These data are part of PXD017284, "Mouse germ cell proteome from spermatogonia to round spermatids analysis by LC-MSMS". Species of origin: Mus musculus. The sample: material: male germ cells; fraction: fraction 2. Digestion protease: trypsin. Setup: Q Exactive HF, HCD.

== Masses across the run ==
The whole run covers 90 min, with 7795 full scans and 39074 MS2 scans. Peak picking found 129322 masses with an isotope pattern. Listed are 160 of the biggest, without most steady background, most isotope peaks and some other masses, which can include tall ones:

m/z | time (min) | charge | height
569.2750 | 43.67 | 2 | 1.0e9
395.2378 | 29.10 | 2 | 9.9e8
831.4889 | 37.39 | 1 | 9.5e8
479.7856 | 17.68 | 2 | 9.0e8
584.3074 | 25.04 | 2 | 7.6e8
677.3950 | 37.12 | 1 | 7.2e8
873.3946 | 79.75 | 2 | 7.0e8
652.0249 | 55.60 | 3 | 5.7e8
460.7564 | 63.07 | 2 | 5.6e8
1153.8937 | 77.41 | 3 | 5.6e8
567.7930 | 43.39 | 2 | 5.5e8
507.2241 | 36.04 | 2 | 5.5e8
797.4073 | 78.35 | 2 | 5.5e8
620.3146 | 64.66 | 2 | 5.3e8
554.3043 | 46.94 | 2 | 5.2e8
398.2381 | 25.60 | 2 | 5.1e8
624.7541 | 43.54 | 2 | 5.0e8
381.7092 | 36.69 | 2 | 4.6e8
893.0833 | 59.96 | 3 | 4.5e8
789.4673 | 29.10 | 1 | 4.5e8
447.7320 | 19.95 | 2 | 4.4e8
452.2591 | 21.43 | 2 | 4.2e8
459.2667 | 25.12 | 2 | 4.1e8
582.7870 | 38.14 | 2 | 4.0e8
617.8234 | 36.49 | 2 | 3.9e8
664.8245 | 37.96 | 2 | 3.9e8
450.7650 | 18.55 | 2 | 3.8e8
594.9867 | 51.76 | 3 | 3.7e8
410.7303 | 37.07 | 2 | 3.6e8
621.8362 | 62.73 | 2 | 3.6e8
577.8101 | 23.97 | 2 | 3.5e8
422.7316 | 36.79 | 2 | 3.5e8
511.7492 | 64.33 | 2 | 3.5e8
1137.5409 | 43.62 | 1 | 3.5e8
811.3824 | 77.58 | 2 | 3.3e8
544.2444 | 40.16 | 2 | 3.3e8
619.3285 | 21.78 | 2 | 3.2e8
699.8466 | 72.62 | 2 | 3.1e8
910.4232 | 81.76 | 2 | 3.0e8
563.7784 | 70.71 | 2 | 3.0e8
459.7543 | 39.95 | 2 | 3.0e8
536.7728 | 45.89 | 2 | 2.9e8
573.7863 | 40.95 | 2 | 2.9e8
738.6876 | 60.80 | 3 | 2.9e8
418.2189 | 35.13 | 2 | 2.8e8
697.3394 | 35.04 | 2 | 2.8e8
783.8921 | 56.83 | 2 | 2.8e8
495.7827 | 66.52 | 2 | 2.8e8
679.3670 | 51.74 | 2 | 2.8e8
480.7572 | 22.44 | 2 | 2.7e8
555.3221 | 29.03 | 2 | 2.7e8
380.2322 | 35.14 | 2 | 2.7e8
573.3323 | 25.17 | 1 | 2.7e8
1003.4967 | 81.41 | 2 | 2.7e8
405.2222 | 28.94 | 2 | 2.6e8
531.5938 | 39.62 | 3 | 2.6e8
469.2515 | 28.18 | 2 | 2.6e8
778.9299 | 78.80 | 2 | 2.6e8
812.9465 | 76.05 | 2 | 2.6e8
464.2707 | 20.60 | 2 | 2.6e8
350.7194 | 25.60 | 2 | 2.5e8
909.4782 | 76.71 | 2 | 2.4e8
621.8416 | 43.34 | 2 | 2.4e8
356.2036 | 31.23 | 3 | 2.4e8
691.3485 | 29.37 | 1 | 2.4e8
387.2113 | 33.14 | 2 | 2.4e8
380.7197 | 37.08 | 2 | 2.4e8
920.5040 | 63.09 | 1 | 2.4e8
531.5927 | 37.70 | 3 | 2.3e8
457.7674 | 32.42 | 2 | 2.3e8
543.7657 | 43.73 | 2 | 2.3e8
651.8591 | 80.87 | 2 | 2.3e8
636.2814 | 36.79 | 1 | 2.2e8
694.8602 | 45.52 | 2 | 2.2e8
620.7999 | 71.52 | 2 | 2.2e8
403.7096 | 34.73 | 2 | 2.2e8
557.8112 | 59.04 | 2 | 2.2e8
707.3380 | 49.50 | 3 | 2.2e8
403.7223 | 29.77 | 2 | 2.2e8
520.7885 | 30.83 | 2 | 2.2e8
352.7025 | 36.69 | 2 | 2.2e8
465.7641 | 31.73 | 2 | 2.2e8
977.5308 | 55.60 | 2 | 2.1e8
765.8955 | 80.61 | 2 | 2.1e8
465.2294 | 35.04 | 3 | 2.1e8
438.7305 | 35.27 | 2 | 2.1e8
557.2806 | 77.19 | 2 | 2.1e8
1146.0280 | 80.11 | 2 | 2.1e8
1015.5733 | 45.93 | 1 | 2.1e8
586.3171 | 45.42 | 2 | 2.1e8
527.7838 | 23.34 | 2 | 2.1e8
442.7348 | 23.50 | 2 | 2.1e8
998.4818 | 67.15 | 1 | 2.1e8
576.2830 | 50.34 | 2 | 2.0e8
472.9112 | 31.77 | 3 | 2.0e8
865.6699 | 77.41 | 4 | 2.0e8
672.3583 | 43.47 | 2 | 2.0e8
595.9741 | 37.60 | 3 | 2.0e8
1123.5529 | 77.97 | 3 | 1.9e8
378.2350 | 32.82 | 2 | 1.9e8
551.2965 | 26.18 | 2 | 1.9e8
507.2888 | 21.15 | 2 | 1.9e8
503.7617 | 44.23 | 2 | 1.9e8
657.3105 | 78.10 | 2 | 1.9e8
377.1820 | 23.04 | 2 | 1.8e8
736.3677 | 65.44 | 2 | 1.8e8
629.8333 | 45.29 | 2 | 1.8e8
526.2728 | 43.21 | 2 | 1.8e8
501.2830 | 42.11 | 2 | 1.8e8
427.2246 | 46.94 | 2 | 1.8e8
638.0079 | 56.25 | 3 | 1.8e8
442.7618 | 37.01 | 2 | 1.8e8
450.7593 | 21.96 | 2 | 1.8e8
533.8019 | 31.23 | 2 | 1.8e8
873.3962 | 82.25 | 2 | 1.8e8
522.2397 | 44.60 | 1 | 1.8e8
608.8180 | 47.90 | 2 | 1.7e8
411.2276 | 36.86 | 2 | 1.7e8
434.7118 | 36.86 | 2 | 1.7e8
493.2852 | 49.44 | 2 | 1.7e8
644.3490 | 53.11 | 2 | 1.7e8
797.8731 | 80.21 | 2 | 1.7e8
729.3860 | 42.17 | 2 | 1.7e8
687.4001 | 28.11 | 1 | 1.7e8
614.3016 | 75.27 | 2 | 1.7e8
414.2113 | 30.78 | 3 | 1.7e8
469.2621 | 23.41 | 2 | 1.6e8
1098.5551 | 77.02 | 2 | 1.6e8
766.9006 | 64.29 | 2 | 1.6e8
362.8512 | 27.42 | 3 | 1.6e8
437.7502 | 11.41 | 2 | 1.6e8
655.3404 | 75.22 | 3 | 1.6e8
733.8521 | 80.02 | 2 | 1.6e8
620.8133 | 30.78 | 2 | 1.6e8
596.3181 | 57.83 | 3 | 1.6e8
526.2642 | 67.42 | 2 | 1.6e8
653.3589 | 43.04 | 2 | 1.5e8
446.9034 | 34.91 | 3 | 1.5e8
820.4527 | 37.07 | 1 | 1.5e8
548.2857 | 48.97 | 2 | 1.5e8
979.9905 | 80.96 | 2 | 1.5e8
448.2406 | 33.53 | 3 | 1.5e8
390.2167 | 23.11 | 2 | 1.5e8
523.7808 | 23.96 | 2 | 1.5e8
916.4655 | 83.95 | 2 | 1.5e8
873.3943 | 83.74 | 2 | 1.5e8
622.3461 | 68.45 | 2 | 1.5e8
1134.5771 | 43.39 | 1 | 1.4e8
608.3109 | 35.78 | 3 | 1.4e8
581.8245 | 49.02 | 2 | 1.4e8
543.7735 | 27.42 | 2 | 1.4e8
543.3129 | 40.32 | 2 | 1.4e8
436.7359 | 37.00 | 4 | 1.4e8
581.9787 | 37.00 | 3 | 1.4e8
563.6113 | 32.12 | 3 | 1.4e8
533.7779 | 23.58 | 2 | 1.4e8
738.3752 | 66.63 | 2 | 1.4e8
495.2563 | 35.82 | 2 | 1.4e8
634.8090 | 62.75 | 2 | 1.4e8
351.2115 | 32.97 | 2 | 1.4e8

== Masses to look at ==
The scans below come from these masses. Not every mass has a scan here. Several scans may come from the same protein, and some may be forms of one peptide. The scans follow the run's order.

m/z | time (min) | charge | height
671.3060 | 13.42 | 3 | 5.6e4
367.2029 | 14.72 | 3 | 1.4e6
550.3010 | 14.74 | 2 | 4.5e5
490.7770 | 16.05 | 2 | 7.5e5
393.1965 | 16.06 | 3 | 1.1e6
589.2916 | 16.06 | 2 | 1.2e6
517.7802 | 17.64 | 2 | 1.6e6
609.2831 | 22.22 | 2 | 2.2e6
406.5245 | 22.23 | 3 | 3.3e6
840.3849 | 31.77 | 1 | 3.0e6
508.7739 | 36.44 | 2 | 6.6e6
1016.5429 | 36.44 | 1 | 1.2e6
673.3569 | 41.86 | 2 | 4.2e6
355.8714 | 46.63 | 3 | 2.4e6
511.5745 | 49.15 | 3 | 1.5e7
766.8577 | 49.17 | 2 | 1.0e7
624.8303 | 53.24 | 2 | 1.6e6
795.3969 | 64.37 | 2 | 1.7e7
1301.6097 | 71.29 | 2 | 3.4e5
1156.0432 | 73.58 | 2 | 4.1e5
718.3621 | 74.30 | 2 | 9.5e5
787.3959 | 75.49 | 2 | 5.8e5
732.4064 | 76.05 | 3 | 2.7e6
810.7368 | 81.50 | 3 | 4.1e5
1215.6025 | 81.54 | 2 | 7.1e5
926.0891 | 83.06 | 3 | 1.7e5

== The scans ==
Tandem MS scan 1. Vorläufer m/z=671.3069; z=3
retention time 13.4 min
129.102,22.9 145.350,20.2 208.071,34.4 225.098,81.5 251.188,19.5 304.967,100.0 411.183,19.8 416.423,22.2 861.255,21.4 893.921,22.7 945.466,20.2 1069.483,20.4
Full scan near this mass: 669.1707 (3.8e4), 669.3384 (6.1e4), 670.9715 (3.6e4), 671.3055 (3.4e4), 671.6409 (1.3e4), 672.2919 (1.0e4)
Candidate sequences:
1) SHWSQGSSSHTGRPQESR with an M+1 precursor, 60%
Protein: E3 ubiquitin-protein ligase Arkadia (Rnf111, Q99ML9), if the peptide is right
Labelled peaks: 225.10 (b2), 411.18 (b3), 893.92 (y16^2+)

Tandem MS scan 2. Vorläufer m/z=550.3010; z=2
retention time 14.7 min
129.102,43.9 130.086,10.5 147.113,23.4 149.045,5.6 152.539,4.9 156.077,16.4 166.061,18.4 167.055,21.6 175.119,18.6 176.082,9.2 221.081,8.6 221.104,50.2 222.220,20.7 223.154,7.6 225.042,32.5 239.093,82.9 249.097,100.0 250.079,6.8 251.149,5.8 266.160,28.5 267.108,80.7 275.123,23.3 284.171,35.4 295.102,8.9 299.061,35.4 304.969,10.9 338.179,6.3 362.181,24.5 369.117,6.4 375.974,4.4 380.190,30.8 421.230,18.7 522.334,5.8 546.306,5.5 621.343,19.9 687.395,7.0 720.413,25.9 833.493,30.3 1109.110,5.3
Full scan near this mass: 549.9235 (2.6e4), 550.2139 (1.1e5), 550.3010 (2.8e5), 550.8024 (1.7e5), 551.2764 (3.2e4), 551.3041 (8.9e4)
Candidate sequences:
1) EHLVSLHHK, 99%
Protein: Zinc finger FYVE domain-containing protein 26 (Zfyve26, Q5DU37)
Labelled peaks: 129.10 (y1-H2O), 130.09 (y1-NH3), 147.11 (y1), 223.15 (HL-CO internal), 249.10 (b2-H2O), 251.15 (HL internal), 266.16 (y2-H2O), 267.11 (b2), 275.12 (HH internal), 284.17 (y2), 338.18 (SLH internal), 362.18 (b3-H2O), 380.19 (b3), 421.23 (y3), 621.34 (y5), 720.41 (y6), 833.49 (y7)

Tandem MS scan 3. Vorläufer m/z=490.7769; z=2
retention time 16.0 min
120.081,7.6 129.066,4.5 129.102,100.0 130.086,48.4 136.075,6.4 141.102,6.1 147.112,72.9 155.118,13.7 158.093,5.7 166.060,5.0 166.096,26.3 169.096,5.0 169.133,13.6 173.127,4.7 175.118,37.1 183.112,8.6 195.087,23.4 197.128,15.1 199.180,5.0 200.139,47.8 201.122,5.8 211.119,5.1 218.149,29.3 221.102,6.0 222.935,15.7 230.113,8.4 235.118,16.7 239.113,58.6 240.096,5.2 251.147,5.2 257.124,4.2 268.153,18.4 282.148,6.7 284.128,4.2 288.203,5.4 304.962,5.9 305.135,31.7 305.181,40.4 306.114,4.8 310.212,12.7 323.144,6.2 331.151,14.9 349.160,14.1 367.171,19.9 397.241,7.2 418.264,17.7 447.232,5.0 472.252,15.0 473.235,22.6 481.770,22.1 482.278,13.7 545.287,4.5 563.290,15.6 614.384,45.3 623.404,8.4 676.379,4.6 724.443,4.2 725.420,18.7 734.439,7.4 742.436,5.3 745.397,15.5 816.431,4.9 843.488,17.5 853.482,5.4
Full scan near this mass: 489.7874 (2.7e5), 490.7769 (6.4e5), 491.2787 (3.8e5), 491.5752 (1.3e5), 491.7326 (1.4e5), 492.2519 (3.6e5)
Candidate sequences:
1) HTQPVLSAK, 99%
Protein: E3 ubiquitin-protein ligase Arkadia (Rnf111, Q99ML9)
Labelled peaks: 129.10 (y1-H2O), 130.09 (y1-NH3), 147.11 (y1), 169.13 (PV-CO internal), 197.13 (PV internal), 200.14 (y2-H2O), 201.12 (y2-NH3), 211.12 (a2), 218.15 (y2), 221.10 (b2-H2O), 230.11 (TQ internal), 239.11 (b2), 282.15 (b5^2+), 305.18 (y3), 310.21 (PVL internal), 349.16 (b3-H2O), 367.17 (b3), 397.24 (PVLS internal), 418.26 (y4), 481.77 (prec-H2O^2+), 563.29 (b5), 614.38 (y6), 676.38 (b6), 725.42 (y7-NH3), 742.44 (y7), 745.40 (b7-H2O), 816.43 (b8-H2O), 843.49 (y8)

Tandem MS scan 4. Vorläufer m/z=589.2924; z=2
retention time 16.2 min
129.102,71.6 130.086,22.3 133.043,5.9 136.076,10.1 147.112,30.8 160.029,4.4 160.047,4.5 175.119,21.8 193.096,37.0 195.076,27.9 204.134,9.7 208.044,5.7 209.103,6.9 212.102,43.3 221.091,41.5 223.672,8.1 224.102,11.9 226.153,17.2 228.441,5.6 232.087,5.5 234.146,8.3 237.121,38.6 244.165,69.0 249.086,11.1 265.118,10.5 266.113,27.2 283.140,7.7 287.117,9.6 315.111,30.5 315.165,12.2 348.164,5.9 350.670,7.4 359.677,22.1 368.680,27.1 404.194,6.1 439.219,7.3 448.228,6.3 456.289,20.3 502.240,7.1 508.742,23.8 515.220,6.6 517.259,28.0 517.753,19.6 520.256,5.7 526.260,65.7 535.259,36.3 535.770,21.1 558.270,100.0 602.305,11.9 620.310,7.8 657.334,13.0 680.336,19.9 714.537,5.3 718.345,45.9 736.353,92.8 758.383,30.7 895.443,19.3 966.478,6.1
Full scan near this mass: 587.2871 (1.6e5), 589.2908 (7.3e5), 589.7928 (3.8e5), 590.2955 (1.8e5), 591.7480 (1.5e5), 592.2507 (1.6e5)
Candidate sequences:
1) NPAHTVPGC[Carbamidomethyl]PK, 99%
Protein: Zinc finger FYVE domain-containing protein 26 (Zfyve26, Q5DU37)
Labelled peaks: 129.10 (y1-H2O), 130.09 (y1-NH3), 133.04 (imm C(cam)), 147.11 (y1), 195.08 (b2-NH3), 212.10 (b2), 226.15 (y2-H2O), 244.17 (y2), 266.11 (b3-NH3), 283.14 (b3), 315.11 (PGC[Carbamidomethyl] internal), 350.67 (b7-NH3^2+), 404.19 (y3), 439.22 (y8-H2O^2+), 448.23 (y8^2+), 558.27 (y5), 602.31 (b6-H2O), 620.31 (b6), 657.33 (y6), 758.38 (y7), 895.44 (y8), 966.48 (y9)

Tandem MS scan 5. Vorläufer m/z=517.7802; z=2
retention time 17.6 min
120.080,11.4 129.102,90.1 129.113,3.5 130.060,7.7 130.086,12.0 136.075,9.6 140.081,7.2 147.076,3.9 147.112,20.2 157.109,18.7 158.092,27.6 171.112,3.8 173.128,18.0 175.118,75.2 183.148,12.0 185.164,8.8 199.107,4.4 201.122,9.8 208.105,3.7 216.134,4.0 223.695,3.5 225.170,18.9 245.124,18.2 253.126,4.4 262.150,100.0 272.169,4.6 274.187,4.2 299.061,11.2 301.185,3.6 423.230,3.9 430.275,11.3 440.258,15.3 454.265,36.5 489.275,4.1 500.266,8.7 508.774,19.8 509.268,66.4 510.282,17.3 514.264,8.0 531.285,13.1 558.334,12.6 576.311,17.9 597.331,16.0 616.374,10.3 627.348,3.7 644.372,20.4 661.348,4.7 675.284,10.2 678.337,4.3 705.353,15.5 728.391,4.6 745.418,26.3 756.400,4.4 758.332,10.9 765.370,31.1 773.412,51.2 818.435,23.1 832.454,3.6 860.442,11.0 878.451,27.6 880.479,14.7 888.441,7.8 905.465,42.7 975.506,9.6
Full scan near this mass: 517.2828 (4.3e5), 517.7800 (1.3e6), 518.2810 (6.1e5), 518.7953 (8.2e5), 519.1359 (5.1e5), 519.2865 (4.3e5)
Candidate sequences:
1) RLSSSLESR, 99%
Protein: Zinc finger FYVE domain-containing protein 26 (Zfyve26, Q5DU37)
Labelled peaks: 129.11 (a1), 157.11 (y1-H2O), 158.09 (y1-NH3), 173.13 (LS-CO internal), 175.12 (y1), 201.12 (LS internal), 245.12 (y2-NH3), 262.15 (y2), 508.77 (prec-H2O^2+), 509.27 (prec-NH3^2+), 514.26 (b5-NH3), 531.29 (b5), 616.37 (a6), 627.35 (b6-NH3), 644.37 (b6), 678.34 (y6), 745.42 (a7), 765.37 (y7), 773.41 (b7), 832.45 (a8), 860.44 (b8), 878.45 (y8)

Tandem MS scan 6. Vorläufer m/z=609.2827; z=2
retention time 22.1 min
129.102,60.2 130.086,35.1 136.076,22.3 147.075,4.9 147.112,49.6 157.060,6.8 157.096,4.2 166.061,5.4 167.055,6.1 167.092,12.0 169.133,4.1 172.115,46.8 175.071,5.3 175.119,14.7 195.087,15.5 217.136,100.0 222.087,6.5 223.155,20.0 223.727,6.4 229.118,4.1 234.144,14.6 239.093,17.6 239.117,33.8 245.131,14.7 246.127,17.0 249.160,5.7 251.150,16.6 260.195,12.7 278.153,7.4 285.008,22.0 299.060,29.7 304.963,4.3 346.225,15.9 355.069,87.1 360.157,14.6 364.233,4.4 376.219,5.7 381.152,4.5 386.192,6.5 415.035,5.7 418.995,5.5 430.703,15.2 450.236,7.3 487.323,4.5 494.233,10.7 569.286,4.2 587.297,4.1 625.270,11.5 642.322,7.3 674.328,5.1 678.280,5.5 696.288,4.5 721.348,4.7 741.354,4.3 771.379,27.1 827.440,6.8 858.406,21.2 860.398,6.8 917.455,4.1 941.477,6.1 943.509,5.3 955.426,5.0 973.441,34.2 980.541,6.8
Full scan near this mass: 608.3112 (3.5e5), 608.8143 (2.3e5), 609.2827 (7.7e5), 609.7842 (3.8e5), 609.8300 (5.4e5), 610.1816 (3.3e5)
Candidate sequences:
1) MLDSPSHTAMK, 99%
Protein: HEAT repeat-containing protein 5B (Heatr5b, Q8C547)
Labelled peaks: 129.10 (y1-H2O), 130.09 (y1-NH3), 147.11 (y1), 217.14 (a2), 245.13 (b2), 278.15 (y2), 360.16 (b3), 386.19 (y7^2+), 450.24 (y4), 494.23 (PSHTA internal), 569.29 (y5-H2O), 587.30 (y5), 674.33 (y6), 771.38 (y7), 858.41 (y8), 955.43 (y9-H2O), 973.44 (y9)

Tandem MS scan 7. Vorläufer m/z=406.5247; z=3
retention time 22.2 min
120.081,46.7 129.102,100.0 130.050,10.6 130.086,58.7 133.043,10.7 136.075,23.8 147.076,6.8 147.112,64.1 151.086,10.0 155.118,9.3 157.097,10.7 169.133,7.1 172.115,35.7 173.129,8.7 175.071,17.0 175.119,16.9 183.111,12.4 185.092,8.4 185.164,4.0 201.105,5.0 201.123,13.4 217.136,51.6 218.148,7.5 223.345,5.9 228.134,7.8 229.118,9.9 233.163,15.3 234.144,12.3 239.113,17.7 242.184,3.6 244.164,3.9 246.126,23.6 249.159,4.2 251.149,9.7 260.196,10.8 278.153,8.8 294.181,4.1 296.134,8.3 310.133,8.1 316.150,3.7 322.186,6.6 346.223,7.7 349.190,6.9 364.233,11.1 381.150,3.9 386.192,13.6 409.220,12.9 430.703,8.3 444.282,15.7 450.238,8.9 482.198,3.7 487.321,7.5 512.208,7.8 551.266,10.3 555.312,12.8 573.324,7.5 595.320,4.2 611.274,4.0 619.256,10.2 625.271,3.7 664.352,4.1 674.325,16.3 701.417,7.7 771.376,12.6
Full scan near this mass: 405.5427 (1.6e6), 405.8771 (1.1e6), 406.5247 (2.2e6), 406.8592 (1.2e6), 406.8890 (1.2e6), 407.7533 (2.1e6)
The same neutral mass as scan 6, in a different charge state and at about the same time. Recurring here: scan 6's y1, y2, y4, y6, y7 and y7^2+.
Candidate sequences:
1) MLDSPSHTAMK, 99%
Protein: HEAT repeat-containing protein 5B (Heatr5b, Q8C547)
Labelled peaks: 129.10 (y1-H2O), 130.09 (y1-NH3), 147.11 (y1), 217.14 (a2), 278.15 (y2), 316.15 (LDS internal), 349.19 (y3), 386.19 (y7^2+), 450.24 (y4), 625.27 (PSHTAM internal), 674.33 (y6), 771.38 (y7)

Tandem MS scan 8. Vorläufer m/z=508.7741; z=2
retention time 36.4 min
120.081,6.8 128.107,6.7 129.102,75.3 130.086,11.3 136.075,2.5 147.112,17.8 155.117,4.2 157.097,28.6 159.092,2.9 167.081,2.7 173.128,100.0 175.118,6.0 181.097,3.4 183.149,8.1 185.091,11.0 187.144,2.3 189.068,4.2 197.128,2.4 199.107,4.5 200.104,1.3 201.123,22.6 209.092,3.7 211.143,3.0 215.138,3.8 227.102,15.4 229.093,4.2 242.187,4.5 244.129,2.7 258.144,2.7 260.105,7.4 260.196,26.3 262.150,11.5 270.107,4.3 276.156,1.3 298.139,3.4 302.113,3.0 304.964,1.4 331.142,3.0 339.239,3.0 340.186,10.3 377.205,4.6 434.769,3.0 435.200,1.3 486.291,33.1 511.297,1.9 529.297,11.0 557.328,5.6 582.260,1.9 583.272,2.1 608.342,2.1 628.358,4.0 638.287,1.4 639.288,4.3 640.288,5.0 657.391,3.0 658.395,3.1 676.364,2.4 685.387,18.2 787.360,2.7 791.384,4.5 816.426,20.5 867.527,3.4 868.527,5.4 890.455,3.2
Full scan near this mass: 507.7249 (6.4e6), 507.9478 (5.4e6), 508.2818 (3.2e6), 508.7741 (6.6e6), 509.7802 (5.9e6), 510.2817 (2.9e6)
Candidate sequences:
1) TVMGAAPELK, 99%
Protein: HEAT repeat-containing protein 5B (Heatr5b, Q8C547)
Labelled peaks: 129.10 (y1-H2O), 130.09 (y1-NH3), 147.11 (y1), 173.13 (a2), 189.07 (MG internal), 199.11 (PE-CO internal), 200.10 (GAA internal), 201.12 (b2), 209.09 (PE-H2O internal), 227.10 (PE internal), 242.19 (y2-H2O), 260.11 (MGA internal), 260.20 (y2), 298.14 (APE internal), 331.14 (MGAA internal), 340.19 (PEL internal), 486.29 (y4), 557.33 (y5), 628.36 (y6), 685.39 (y7), 816.43 (y8)

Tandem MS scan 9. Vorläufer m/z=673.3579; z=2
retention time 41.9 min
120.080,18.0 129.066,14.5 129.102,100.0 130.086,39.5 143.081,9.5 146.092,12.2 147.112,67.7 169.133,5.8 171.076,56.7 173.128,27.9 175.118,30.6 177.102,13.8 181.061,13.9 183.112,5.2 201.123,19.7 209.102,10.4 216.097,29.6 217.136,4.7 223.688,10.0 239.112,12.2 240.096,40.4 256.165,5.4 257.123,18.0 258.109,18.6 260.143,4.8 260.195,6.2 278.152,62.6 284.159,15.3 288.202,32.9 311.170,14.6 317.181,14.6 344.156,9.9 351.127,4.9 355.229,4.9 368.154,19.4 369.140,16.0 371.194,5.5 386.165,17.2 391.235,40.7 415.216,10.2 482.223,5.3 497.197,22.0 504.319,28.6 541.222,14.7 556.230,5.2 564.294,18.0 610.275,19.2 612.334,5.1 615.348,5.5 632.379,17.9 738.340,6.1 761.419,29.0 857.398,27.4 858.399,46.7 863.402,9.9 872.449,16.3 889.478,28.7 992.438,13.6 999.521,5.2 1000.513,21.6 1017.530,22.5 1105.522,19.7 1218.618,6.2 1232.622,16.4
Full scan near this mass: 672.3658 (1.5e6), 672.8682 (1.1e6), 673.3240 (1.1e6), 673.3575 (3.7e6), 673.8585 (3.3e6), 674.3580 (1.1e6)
Candidate sequences:
1) ISQQQEQLLMK, 99%
Protein: Calmodulin-regulated spectrin-associated protein 1 (Camsap1, A2AHC3)
Labelled peaks: 129.10 (y1-H2O), 130.09 (y1-NH3), 147.11 (y1), 173.13 (a2), 183.11 (b2-H2O), 201.12 (b2), 260.14 (y2-H2O), 278.15 (y2), 311.17 (b3-H2O), 344.16 (SQQ internal), 368.15 (QQE-H2O internal), 371.19 (EQL internal), 386.17 (QQE internal), 391.24 (y3), 504.32 (y4), 564.29 (y9-H2O^2+), 615.35 (y5-NH3), 632.38 (y5), 761.42 (y6), 872.45 (y7-NH3), 889.48 (y7), 999.52 (y8-H2O), 1000.51 (y8-NH3), 1017.53 (y8), 1232.62 (y10)

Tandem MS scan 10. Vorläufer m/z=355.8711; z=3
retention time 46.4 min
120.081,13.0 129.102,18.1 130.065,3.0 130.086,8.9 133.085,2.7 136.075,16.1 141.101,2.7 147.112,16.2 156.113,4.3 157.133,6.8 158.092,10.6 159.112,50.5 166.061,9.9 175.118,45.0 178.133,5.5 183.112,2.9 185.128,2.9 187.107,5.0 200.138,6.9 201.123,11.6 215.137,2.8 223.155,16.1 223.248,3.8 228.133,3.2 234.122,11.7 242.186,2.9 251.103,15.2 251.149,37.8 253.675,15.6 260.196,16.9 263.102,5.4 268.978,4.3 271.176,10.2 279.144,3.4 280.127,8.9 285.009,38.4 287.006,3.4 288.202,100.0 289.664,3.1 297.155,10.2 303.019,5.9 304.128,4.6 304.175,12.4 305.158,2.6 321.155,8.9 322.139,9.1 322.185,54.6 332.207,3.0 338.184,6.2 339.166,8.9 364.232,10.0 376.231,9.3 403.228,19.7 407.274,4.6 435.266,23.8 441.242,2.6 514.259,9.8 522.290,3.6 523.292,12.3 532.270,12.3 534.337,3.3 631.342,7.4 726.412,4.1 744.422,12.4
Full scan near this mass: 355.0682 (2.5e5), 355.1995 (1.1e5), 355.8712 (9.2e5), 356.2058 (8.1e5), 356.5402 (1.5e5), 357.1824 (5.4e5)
Candidate sequences:
1) ALHLVEDLR, 99%
Protein: Liprin-beta-1 (Ppfibp1, Q8C8U0)
Labelled peaks: 157.13 (a2), 158.09 (y1-NH3), 175.12 (y1), 185.13 (b2), 223.16 (LH-CO internal), 251.15 (LH internal), 271.18 (y2-NH3), 288.20 (y2), 304.18 (b3-H2O), 322.19 (b3), 364.23 (LHL internal), 403.23 (y3), 407.27 (a4), 435.27 (b4), 441.24 (y7^2+), 514.26 (y4-H2O), 532.27 (y4), 534.34 (b5), 631.34 (y5), 726.41 (y6-H2O), 744.42 (y6)

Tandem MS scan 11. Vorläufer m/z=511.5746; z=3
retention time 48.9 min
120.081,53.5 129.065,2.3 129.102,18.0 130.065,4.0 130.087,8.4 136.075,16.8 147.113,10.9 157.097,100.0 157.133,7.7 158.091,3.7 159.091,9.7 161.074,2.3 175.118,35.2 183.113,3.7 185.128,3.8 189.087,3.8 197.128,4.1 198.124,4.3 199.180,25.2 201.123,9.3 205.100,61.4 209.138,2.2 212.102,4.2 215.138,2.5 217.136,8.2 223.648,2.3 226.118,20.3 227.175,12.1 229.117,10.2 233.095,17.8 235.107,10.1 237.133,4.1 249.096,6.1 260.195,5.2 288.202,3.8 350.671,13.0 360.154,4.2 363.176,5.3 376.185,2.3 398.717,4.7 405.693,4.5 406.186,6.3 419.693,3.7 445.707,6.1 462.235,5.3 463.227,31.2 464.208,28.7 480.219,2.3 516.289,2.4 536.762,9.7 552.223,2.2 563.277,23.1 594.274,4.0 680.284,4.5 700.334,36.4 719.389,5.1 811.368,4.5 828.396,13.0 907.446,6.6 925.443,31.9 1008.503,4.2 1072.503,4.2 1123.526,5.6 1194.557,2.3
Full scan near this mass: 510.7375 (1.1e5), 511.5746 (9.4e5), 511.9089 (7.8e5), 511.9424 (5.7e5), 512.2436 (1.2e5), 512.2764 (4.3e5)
Candidate sequences:
1) TMLDFPQHVSSDR, 99%
Protein: Neurolysin, mitochondrial (Nln, Q91YP2)
Labelled peaks: 120.08 (imm F), 158.09 (y1-NH3), 175.12 (y1), 198.12 (PQ-CO internal), 201.12 (LD-CO internal), 205.10 (a2), 209.14 (HV-CO internal), 226.12 (PQ internal), 229.12 (LD internal), 233.10 (b2), 237.13 (HV internal), 350.67 (y6^2+), 360.15 (y3-NH3), 363.18 (PQH internal), 376.19 (LDF internal), 405.69 (y7-H2O^2+), 406.19 (y7-NH3^2+), 463.23 (y8^2+), 464.21 (y4), 536.76 (y9^2+), 563.28 (y5), 594.27 (y10^2+), 700.33 (y6), 811.37 (y7-NH3), 828.40 (y7), 925.44 (y8), 1072.50 (y9)

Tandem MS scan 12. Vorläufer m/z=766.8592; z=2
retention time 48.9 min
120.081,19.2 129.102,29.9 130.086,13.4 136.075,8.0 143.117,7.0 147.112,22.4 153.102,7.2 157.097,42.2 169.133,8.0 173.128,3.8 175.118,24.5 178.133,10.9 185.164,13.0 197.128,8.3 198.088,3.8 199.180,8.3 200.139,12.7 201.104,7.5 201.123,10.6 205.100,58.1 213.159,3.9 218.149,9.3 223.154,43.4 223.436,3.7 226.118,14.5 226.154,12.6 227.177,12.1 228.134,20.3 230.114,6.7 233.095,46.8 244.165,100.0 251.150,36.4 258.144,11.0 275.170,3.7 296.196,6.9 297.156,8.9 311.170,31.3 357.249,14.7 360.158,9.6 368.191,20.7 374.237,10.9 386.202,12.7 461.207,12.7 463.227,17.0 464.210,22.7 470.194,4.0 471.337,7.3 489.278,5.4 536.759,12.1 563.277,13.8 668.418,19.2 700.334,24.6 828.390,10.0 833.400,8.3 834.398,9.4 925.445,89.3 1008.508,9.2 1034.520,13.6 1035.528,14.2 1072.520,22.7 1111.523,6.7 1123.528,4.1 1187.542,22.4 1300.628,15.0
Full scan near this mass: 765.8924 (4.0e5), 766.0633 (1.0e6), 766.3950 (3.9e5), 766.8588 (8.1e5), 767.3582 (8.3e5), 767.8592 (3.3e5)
Same neutral mass as scan 11, at another charge and at about the same time. Recurring here: scan 11's y4, y5, y6, y7, y8, y8^2+, y9 and y9^2+.
Candidate sequences:
1) TMLDFPQHVSSDR, 99%
Protein: Neurolysin, mitochondrial (Nln, Q91YP2)
Labelled peaks: 120.08 (imm F), 175.12 (y1), 205.10 (a2), 233.10 (b2), 360.16 (MLD internal), 461.21 (b4), 463.23 (y8^2+), 464.21 (y4), 536.76 (y9^2+), 563.28 (y5), 700.33 (y6), 828.39 (y7), 925.45 (y8), 1072.52 (y9), 1187.54 (y10), 1300.63 (y11)

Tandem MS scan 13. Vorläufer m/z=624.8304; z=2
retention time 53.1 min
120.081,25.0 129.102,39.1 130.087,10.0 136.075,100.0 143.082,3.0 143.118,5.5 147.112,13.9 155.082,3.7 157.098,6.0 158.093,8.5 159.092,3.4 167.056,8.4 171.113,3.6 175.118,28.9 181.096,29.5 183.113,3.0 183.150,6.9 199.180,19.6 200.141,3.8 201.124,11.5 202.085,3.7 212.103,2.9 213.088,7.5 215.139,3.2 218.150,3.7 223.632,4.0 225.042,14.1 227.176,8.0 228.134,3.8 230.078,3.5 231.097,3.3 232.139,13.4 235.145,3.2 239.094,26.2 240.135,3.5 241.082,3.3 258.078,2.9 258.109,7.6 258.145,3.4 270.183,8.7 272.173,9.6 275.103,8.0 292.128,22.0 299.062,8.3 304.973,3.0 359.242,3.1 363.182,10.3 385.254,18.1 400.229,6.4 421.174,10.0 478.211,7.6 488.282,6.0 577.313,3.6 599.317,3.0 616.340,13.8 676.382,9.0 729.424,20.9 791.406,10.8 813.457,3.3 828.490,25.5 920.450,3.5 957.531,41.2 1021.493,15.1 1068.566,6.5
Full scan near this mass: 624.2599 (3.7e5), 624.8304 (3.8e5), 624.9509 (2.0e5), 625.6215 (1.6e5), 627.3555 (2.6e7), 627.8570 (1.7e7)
Candidate sequences:
1) YQEVIQELAR, 99%
Protein: Zinc finger FYVE domain-containing protein 26 (Zfyve26, Q5DU37)
Labelled peaks: 136.08 (imm Y), 158.09 (y1-NH3), 175.12 (y1), 258.11 (QE internal), 275.10 (b2-NH3), 292.13 (b2), 359.24 (y3), 421.17 (b3), 488.28 (y4), 599.32 (y5-NH3), 616.34 (y5), 729.42 (y6), 828.49 (y7), 957.53 (y8), 1068.57 (y9-NH3)

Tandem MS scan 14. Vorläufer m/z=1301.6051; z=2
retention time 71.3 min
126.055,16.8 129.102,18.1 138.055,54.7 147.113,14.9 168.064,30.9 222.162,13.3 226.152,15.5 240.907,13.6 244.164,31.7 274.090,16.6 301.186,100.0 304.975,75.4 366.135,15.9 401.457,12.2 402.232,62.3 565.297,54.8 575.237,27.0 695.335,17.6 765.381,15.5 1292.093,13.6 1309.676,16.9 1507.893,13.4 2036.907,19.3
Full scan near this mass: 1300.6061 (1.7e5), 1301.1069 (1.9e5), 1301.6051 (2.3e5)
Candidate sequences:
1) STDRDWETASAASSLASVAEYTGPK with an M+2 precursor, 90%
Protein: Calmodulin-regulated spectrin-associated protein 1 (Camsap1, A2AHC3)
Labelled peaks: 129.10 (y1-H2O), 147.11 (y1), 244.16 (y2), 301.19 (y3), 402.23 (y4), 565.30 (y5), 575.24 (b5), 765.38 (y7), 1292.09 (prec-NH3^2+), 1309.68 (y13)

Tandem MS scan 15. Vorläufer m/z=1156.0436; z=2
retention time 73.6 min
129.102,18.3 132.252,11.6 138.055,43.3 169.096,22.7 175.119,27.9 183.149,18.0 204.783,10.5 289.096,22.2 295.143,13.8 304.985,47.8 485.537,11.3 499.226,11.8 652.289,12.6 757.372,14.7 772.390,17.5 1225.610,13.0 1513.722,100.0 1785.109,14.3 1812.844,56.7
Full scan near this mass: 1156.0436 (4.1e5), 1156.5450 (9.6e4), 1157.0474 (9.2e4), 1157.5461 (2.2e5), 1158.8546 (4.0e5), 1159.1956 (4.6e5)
Candidate sequences:
1) AGC[Carbamidomethyl]PLPAMPMQGGALSPEEELR, 60%
Protein: Neuronal pentraxin-2 (Nptx2, O70340), if the peptide is right
Labelled peaks: 169.10 (PA internal), 175.12 (y1), 289.10 (b3), 499.23 (b5), 757.37 (y14^2+), 772.39 (y6), 1513.72 (y14), 1812.84 (y17)

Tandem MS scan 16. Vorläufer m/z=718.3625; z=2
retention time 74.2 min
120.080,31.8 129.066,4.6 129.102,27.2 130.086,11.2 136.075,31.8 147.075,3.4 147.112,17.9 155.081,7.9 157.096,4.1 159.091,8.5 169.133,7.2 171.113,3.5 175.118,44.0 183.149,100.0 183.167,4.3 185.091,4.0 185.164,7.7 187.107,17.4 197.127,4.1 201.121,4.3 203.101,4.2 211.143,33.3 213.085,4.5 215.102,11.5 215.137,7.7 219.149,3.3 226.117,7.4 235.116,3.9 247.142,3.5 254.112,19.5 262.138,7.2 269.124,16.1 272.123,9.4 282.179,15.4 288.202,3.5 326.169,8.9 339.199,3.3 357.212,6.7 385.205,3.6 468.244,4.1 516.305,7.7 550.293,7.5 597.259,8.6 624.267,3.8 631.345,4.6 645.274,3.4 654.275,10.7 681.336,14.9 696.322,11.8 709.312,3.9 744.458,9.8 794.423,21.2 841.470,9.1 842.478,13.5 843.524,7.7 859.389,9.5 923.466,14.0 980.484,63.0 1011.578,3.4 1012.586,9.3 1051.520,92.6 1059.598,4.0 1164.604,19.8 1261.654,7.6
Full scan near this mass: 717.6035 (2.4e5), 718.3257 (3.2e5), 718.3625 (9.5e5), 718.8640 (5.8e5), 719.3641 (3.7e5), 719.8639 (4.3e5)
Candidate sequences:
1) SSPIAGELMFVER, 99%
Protein: Zinc finger FYVE domain-containing protein 26 (Zfyve26, Q5DU37)
Labelled peaks: 120.08 (imm F), 129.07 (AG internal), 147.08 (a2), 157.10 (SP-CO internal), 175.12 (y1), 183.15 (PI-CO internal), 185.09 (SP internal), 211.14 (PI internal), 219.15 (FV-CO internal), 247.14 (FV internal), 254.11 (b3-H2O), 272.12 (b3), 282.18 (PIA internal), 339.20 (PIAG internal), 357.21 (a4), 385.21 (b4), 468.24 (PIAGE internal), 550.29 (y4), 681.34 (y5), 794.42 (y6), 923.47 (y7), 980.48 (y8), 1051.52 (y9), 1164.60 (y10), 1261.65 (y11)

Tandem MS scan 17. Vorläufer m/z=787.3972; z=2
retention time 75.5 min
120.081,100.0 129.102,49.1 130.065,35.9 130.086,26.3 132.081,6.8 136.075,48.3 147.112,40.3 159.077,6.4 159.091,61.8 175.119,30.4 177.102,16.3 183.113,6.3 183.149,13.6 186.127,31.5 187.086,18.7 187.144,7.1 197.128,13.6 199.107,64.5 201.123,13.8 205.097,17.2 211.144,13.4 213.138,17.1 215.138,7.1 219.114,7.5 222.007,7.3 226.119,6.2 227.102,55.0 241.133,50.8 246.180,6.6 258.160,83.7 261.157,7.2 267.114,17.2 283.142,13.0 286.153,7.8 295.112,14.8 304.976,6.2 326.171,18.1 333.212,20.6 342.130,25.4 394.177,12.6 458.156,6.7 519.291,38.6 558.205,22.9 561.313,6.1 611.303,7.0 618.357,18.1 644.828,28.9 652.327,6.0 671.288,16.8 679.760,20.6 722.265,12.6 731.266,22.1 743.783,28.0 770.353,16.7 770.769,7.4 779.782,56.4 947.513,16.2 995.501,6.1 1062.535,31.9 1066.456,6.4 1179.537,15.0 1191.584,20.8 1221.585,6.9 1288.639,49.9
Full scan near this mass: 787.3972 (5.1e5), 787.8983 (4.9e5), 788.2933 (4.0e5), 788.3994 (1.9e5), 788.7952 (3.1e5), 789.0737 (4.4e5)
Candidate sequences:
1) WVPEN[Deamidated]SEIVWSVK, 99%
Protein: AP-1 complex subunit mu-1 (Ap1m1, P35585)
Labelled peaks: 129.10 (y1-H2O), 130.09 (y1-NH3), 147.11 (y1), 159.09 (imm W), 246.18 (y2), 258.16 (a2), 286.15 (b2), 326.17 (VPE internal), 333.21 (y3), 342.13 (PEN[Deamidated] internal), 519.29 (y4), 558.21 (PEN[Deamidated]SE internal), 618.36 (y5), 644.83 (y11^2+), 671.29 (PEN[Deamidated]SEI internal), 947.51 (y8), 1062.54 (y9), 1191.58 (y10), 1288.64 (y11)

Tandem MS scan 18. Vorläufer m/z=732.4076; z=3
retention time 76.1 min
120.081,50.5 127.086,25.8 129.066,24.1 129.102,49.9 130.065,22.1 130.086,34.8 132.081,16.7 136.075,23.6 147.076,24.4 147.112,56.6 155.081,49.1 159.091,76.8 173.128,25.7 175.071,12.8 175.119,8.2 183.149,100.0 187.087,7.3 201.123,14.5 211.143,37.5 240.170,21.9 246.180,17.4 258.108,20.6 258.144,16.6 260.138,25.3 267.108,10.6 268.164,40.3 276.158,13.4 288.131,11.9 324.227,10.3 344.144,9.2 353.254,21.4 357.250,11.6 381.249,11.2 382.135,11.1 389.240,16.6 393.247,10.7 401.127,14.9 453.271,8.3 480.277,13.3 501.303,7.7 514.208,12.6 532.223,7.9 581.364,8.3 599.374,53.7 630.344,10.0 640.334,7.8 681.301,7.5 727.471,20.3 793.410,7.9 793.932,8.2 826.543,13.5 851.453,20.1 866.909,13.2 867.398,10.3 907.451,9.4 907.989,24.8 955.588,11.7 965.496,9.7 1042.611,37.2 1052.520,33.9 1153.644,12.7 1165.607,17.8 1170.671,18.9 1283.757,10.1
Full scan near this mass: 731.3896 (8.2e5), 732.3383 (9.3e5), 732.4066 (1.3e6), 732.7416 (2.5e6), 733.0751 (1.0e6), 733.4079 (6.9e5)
Candidate sequences:
1) IGPILDN[Deamidated]STLQSEVKPILEK, 95%
Protein: Serine/threonine-protein phosphatase 2A 65 kDa regulatory subunit A alpha isoform (Ppp2r1a, Q76MZ3)
Labelled peaks: 129.10 (y1-H2O), 130.09 (y1-NH3), 147.11 (y1), 240.17 (a3), 258.14 (y2-H2O), 268.16 (b3), 276.16 (y2), 324.23 (PIL internal), 344.14 (LDN[Deamidated] internal), 353.25 (a4), 381.25 (b4), 389.24 (y3), 453.27 (PILE internal), 581.36 (y5-H2O), 599.37 (y5), 727.47 (y6), 793.41 (b8-H2O), 793.93 (y14^2+), 826.54 (y7), 851.45 (y15^2+), 907.99 (y16^2+), 955.59 (y8), 1042.61 (y9), 1153.64 (y10-NH3), 1170.67 (y10), 1283.76 (y11)

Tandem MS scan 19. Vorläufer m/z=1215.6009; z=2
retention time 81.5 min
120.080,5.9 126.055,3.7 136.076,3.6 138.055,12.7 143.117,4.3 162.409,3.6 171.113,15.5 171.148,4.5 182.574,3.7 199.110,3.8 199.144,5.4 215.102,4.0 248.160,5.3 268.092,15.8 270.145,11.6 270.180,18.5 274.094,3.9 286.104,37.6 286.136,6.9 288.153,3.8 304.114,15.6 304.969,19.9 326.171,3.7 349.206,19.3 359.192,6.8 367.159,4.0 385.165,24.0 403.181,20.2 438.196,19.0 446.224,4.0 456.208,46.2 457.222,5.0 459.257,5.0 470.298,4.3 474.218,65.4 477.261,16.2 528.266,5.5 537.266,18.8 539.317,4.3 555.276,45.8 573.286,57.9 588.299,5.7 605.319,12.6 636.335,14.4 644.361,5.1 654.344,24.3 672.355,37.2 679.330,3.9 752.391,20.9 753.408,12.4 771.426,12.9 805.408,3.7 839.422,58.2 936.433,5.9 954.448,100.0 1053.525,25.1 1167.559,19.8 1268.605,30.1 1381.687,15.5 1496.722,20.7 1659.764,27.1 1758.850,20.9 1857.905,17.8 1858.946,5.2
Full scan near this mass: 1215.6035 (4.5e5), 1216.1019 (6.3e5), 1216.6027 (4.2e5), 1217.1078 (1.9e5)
Candidate sequences:
1) DSTVAVVVYDITNVN[Deamidated]SFQQTTK, 99%
Protein: Ras-related protein Rab-6A (Rab6a, P35279)
Labelled peaks: 120.08 (imm F), 136.08 (imm Y), 143.12 (VA-CO internal), 171.11 (VA internal), 171.15 (VV-CO internal), 199.14 (VV internal), 215.10 (VN[Deamidated] internal), 248.16 (y2), 270.15 (STV-H2O internal), 270.18 (VAV internal), 286.10 (b3-H2O), 288.15 (STV internal), 304.11 (b3), 349.21 (y3), 359.19 (STVA internal), 385.17 (b4-H2O), 403.18 (b4), 446.22 (a5), 456.21 (b5-H2O), 459.26 (y4-H2O), 474.22 (b5), 477.26 (y4), 555.28 (b6-H2O), 573.29 (b6), 588.30 (y5-NH3), 605.32 (y5), 644.36 (a7), 654.34 (b7-H2O), 672.36 (b7), 752.39 (y6), 753.41 (b8-H2O), 771.43 (b8), 839.42 (y7), 936.43 (y8-H2O), 954.45 (y8), 1053.53 (y9), 1167.56 (y10), 1268.61 (y11), 1381.69 (y12), 1496.72 (y13), 1659.76 (y14), 1758.85 (y15), 1857.91 (y16)

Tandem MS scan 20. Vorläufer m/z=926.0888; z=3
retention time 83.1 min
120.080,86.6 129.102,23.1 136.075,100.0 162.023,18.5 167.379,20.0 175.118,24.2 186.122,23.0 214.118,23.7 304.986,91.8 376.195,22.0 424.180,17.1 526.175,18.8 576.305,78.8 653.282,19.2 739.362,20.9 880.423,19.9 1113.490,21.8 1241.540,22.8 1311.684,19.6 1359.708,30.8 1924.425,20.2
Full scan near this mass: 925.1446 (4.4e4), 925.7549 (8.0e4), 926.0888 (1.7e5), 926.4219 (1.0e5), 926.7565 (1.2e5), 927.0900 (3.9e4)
Candidate sequences:
1) NVEEFELTNVDMIQC[Carbamidomethyl]DVYSLSNR with an M+1 precursor, 90%
Protein: rRNA N(6)-adenosine-methyltransferase METTL5 (Mettl5, Q8K1A0)
Labelled peaks: 120.08 (imm F), 136.08 (imm Y), 175.12 (y1), 186.12 (a2), 214.12 (b2), 376.20 (y3), 576.31 (y5), 739.36 (y6), 1113.49 (y9), 1241.54 (y10)

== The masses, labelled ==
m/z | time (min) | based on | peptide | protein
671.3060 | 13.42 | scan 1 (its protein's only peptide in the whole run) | SHWSQGSSSHTGRPQESR with an M+1 precursor (uncertain) | Rnf111, if the peptide is right (rests on one peptide)
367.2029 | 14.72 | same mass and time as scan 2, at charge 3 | EHLVSLHHK | Zfyve26
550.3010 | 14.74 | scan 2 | EHLVSLHHK | Zfyve26
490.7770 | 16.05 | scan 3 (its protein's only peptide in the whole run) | HTQPVLSAK | Rnf111 (rests on one peptide)
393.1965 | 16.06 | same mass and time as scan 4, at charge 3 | NPAHTVPGC[Carbamidomethyl]PK | Zfyve26
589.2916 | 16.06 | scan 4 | NPAHTVPGC[Carbamidomethyl]PK | Zfyve26
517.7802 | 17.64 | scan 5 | RLSSSLESR | Zfyve26
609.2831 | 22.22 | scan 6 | MLDSPSHTAMK | Heatr5b
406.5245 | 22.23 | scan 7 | MLDSPSHTAMK | Heatr5b
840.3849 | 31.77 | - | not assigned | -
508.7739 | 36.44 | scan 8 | TVMGAAPELK | Heatr5b
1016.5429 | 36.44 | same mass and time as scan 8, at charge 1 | TVMGAAPELK | Heatr5b
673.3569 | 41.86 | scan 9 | ISQQQEQLLMK | Camsap1
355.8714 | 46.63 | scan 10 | ALHLVEDLR | Ppfibp1
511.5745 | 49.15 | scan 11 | TMLDFPQHVSSDR | Nln
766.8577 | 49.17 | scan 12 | TMLDFPQHVSSDR | Nln
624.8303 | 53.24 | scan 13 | YQEVIQELAR | Zfyve26
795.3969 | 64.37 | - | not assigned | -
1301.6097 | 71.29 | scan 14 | STDRDWETASAASSLASVAEYTGPK with an M+2 precursor | Camsap1
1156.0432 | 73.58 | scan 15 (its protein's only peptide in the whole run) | AGC[Carbamidomethyl]PLPAMPMQGGALSPEEELR (uncertain) | Nptx2, if the peptide is right (rests on one peptide)
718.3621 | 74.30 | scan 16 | SSPIAGELMFVER | Zfyve26
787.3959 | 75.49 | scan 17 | WVPEN[Deamidated]SEIVWSVK | Ap1m1
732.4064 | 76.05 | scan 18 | IGPILDN[Deamidated]STLQSEVKPILEK | Ppp2r1a
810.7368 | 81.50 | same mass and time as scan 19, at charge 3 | DSTVAVVVYDITNVN[Deamidated]SFQQTTK | Rab6a
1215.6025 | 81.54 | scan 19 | DSTVAVVVYDITNVN[Deamidated]SFQQTTK | Rab6a
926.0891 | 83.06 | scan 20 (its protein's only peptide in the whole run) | NVEEFELTNVDMIQC[Carbamidomethyl]DVYSLSNR with an M+1 precursor | Mettl5 (rests on one peptide)

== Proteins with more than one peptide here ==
- Scans 2, 4, 5, 13 and 16: 5 peptides of Zinc finger FYVE domain-containing protein 26 (Zfyve26, Q5DU37). These scans cover residues 629-639, 851-873, 989-997 and 1565-1573 of its 2529 residues.
- Scans 6, 7 and 8: 2 peptides of HEAT repeat-containing protein 5B (Heatr5b, Q8C547). These scans cover residues 1734-1744 and 2022-2031 of its 2070 residues.
- Scans 9 and 14: 2 peptides of Calmodulin-regulated spectrin-associated protein 1 (Camsap1, A2AHC3). These scans cover residues 1030-1040 and 1421-1445 of its 1581 residues.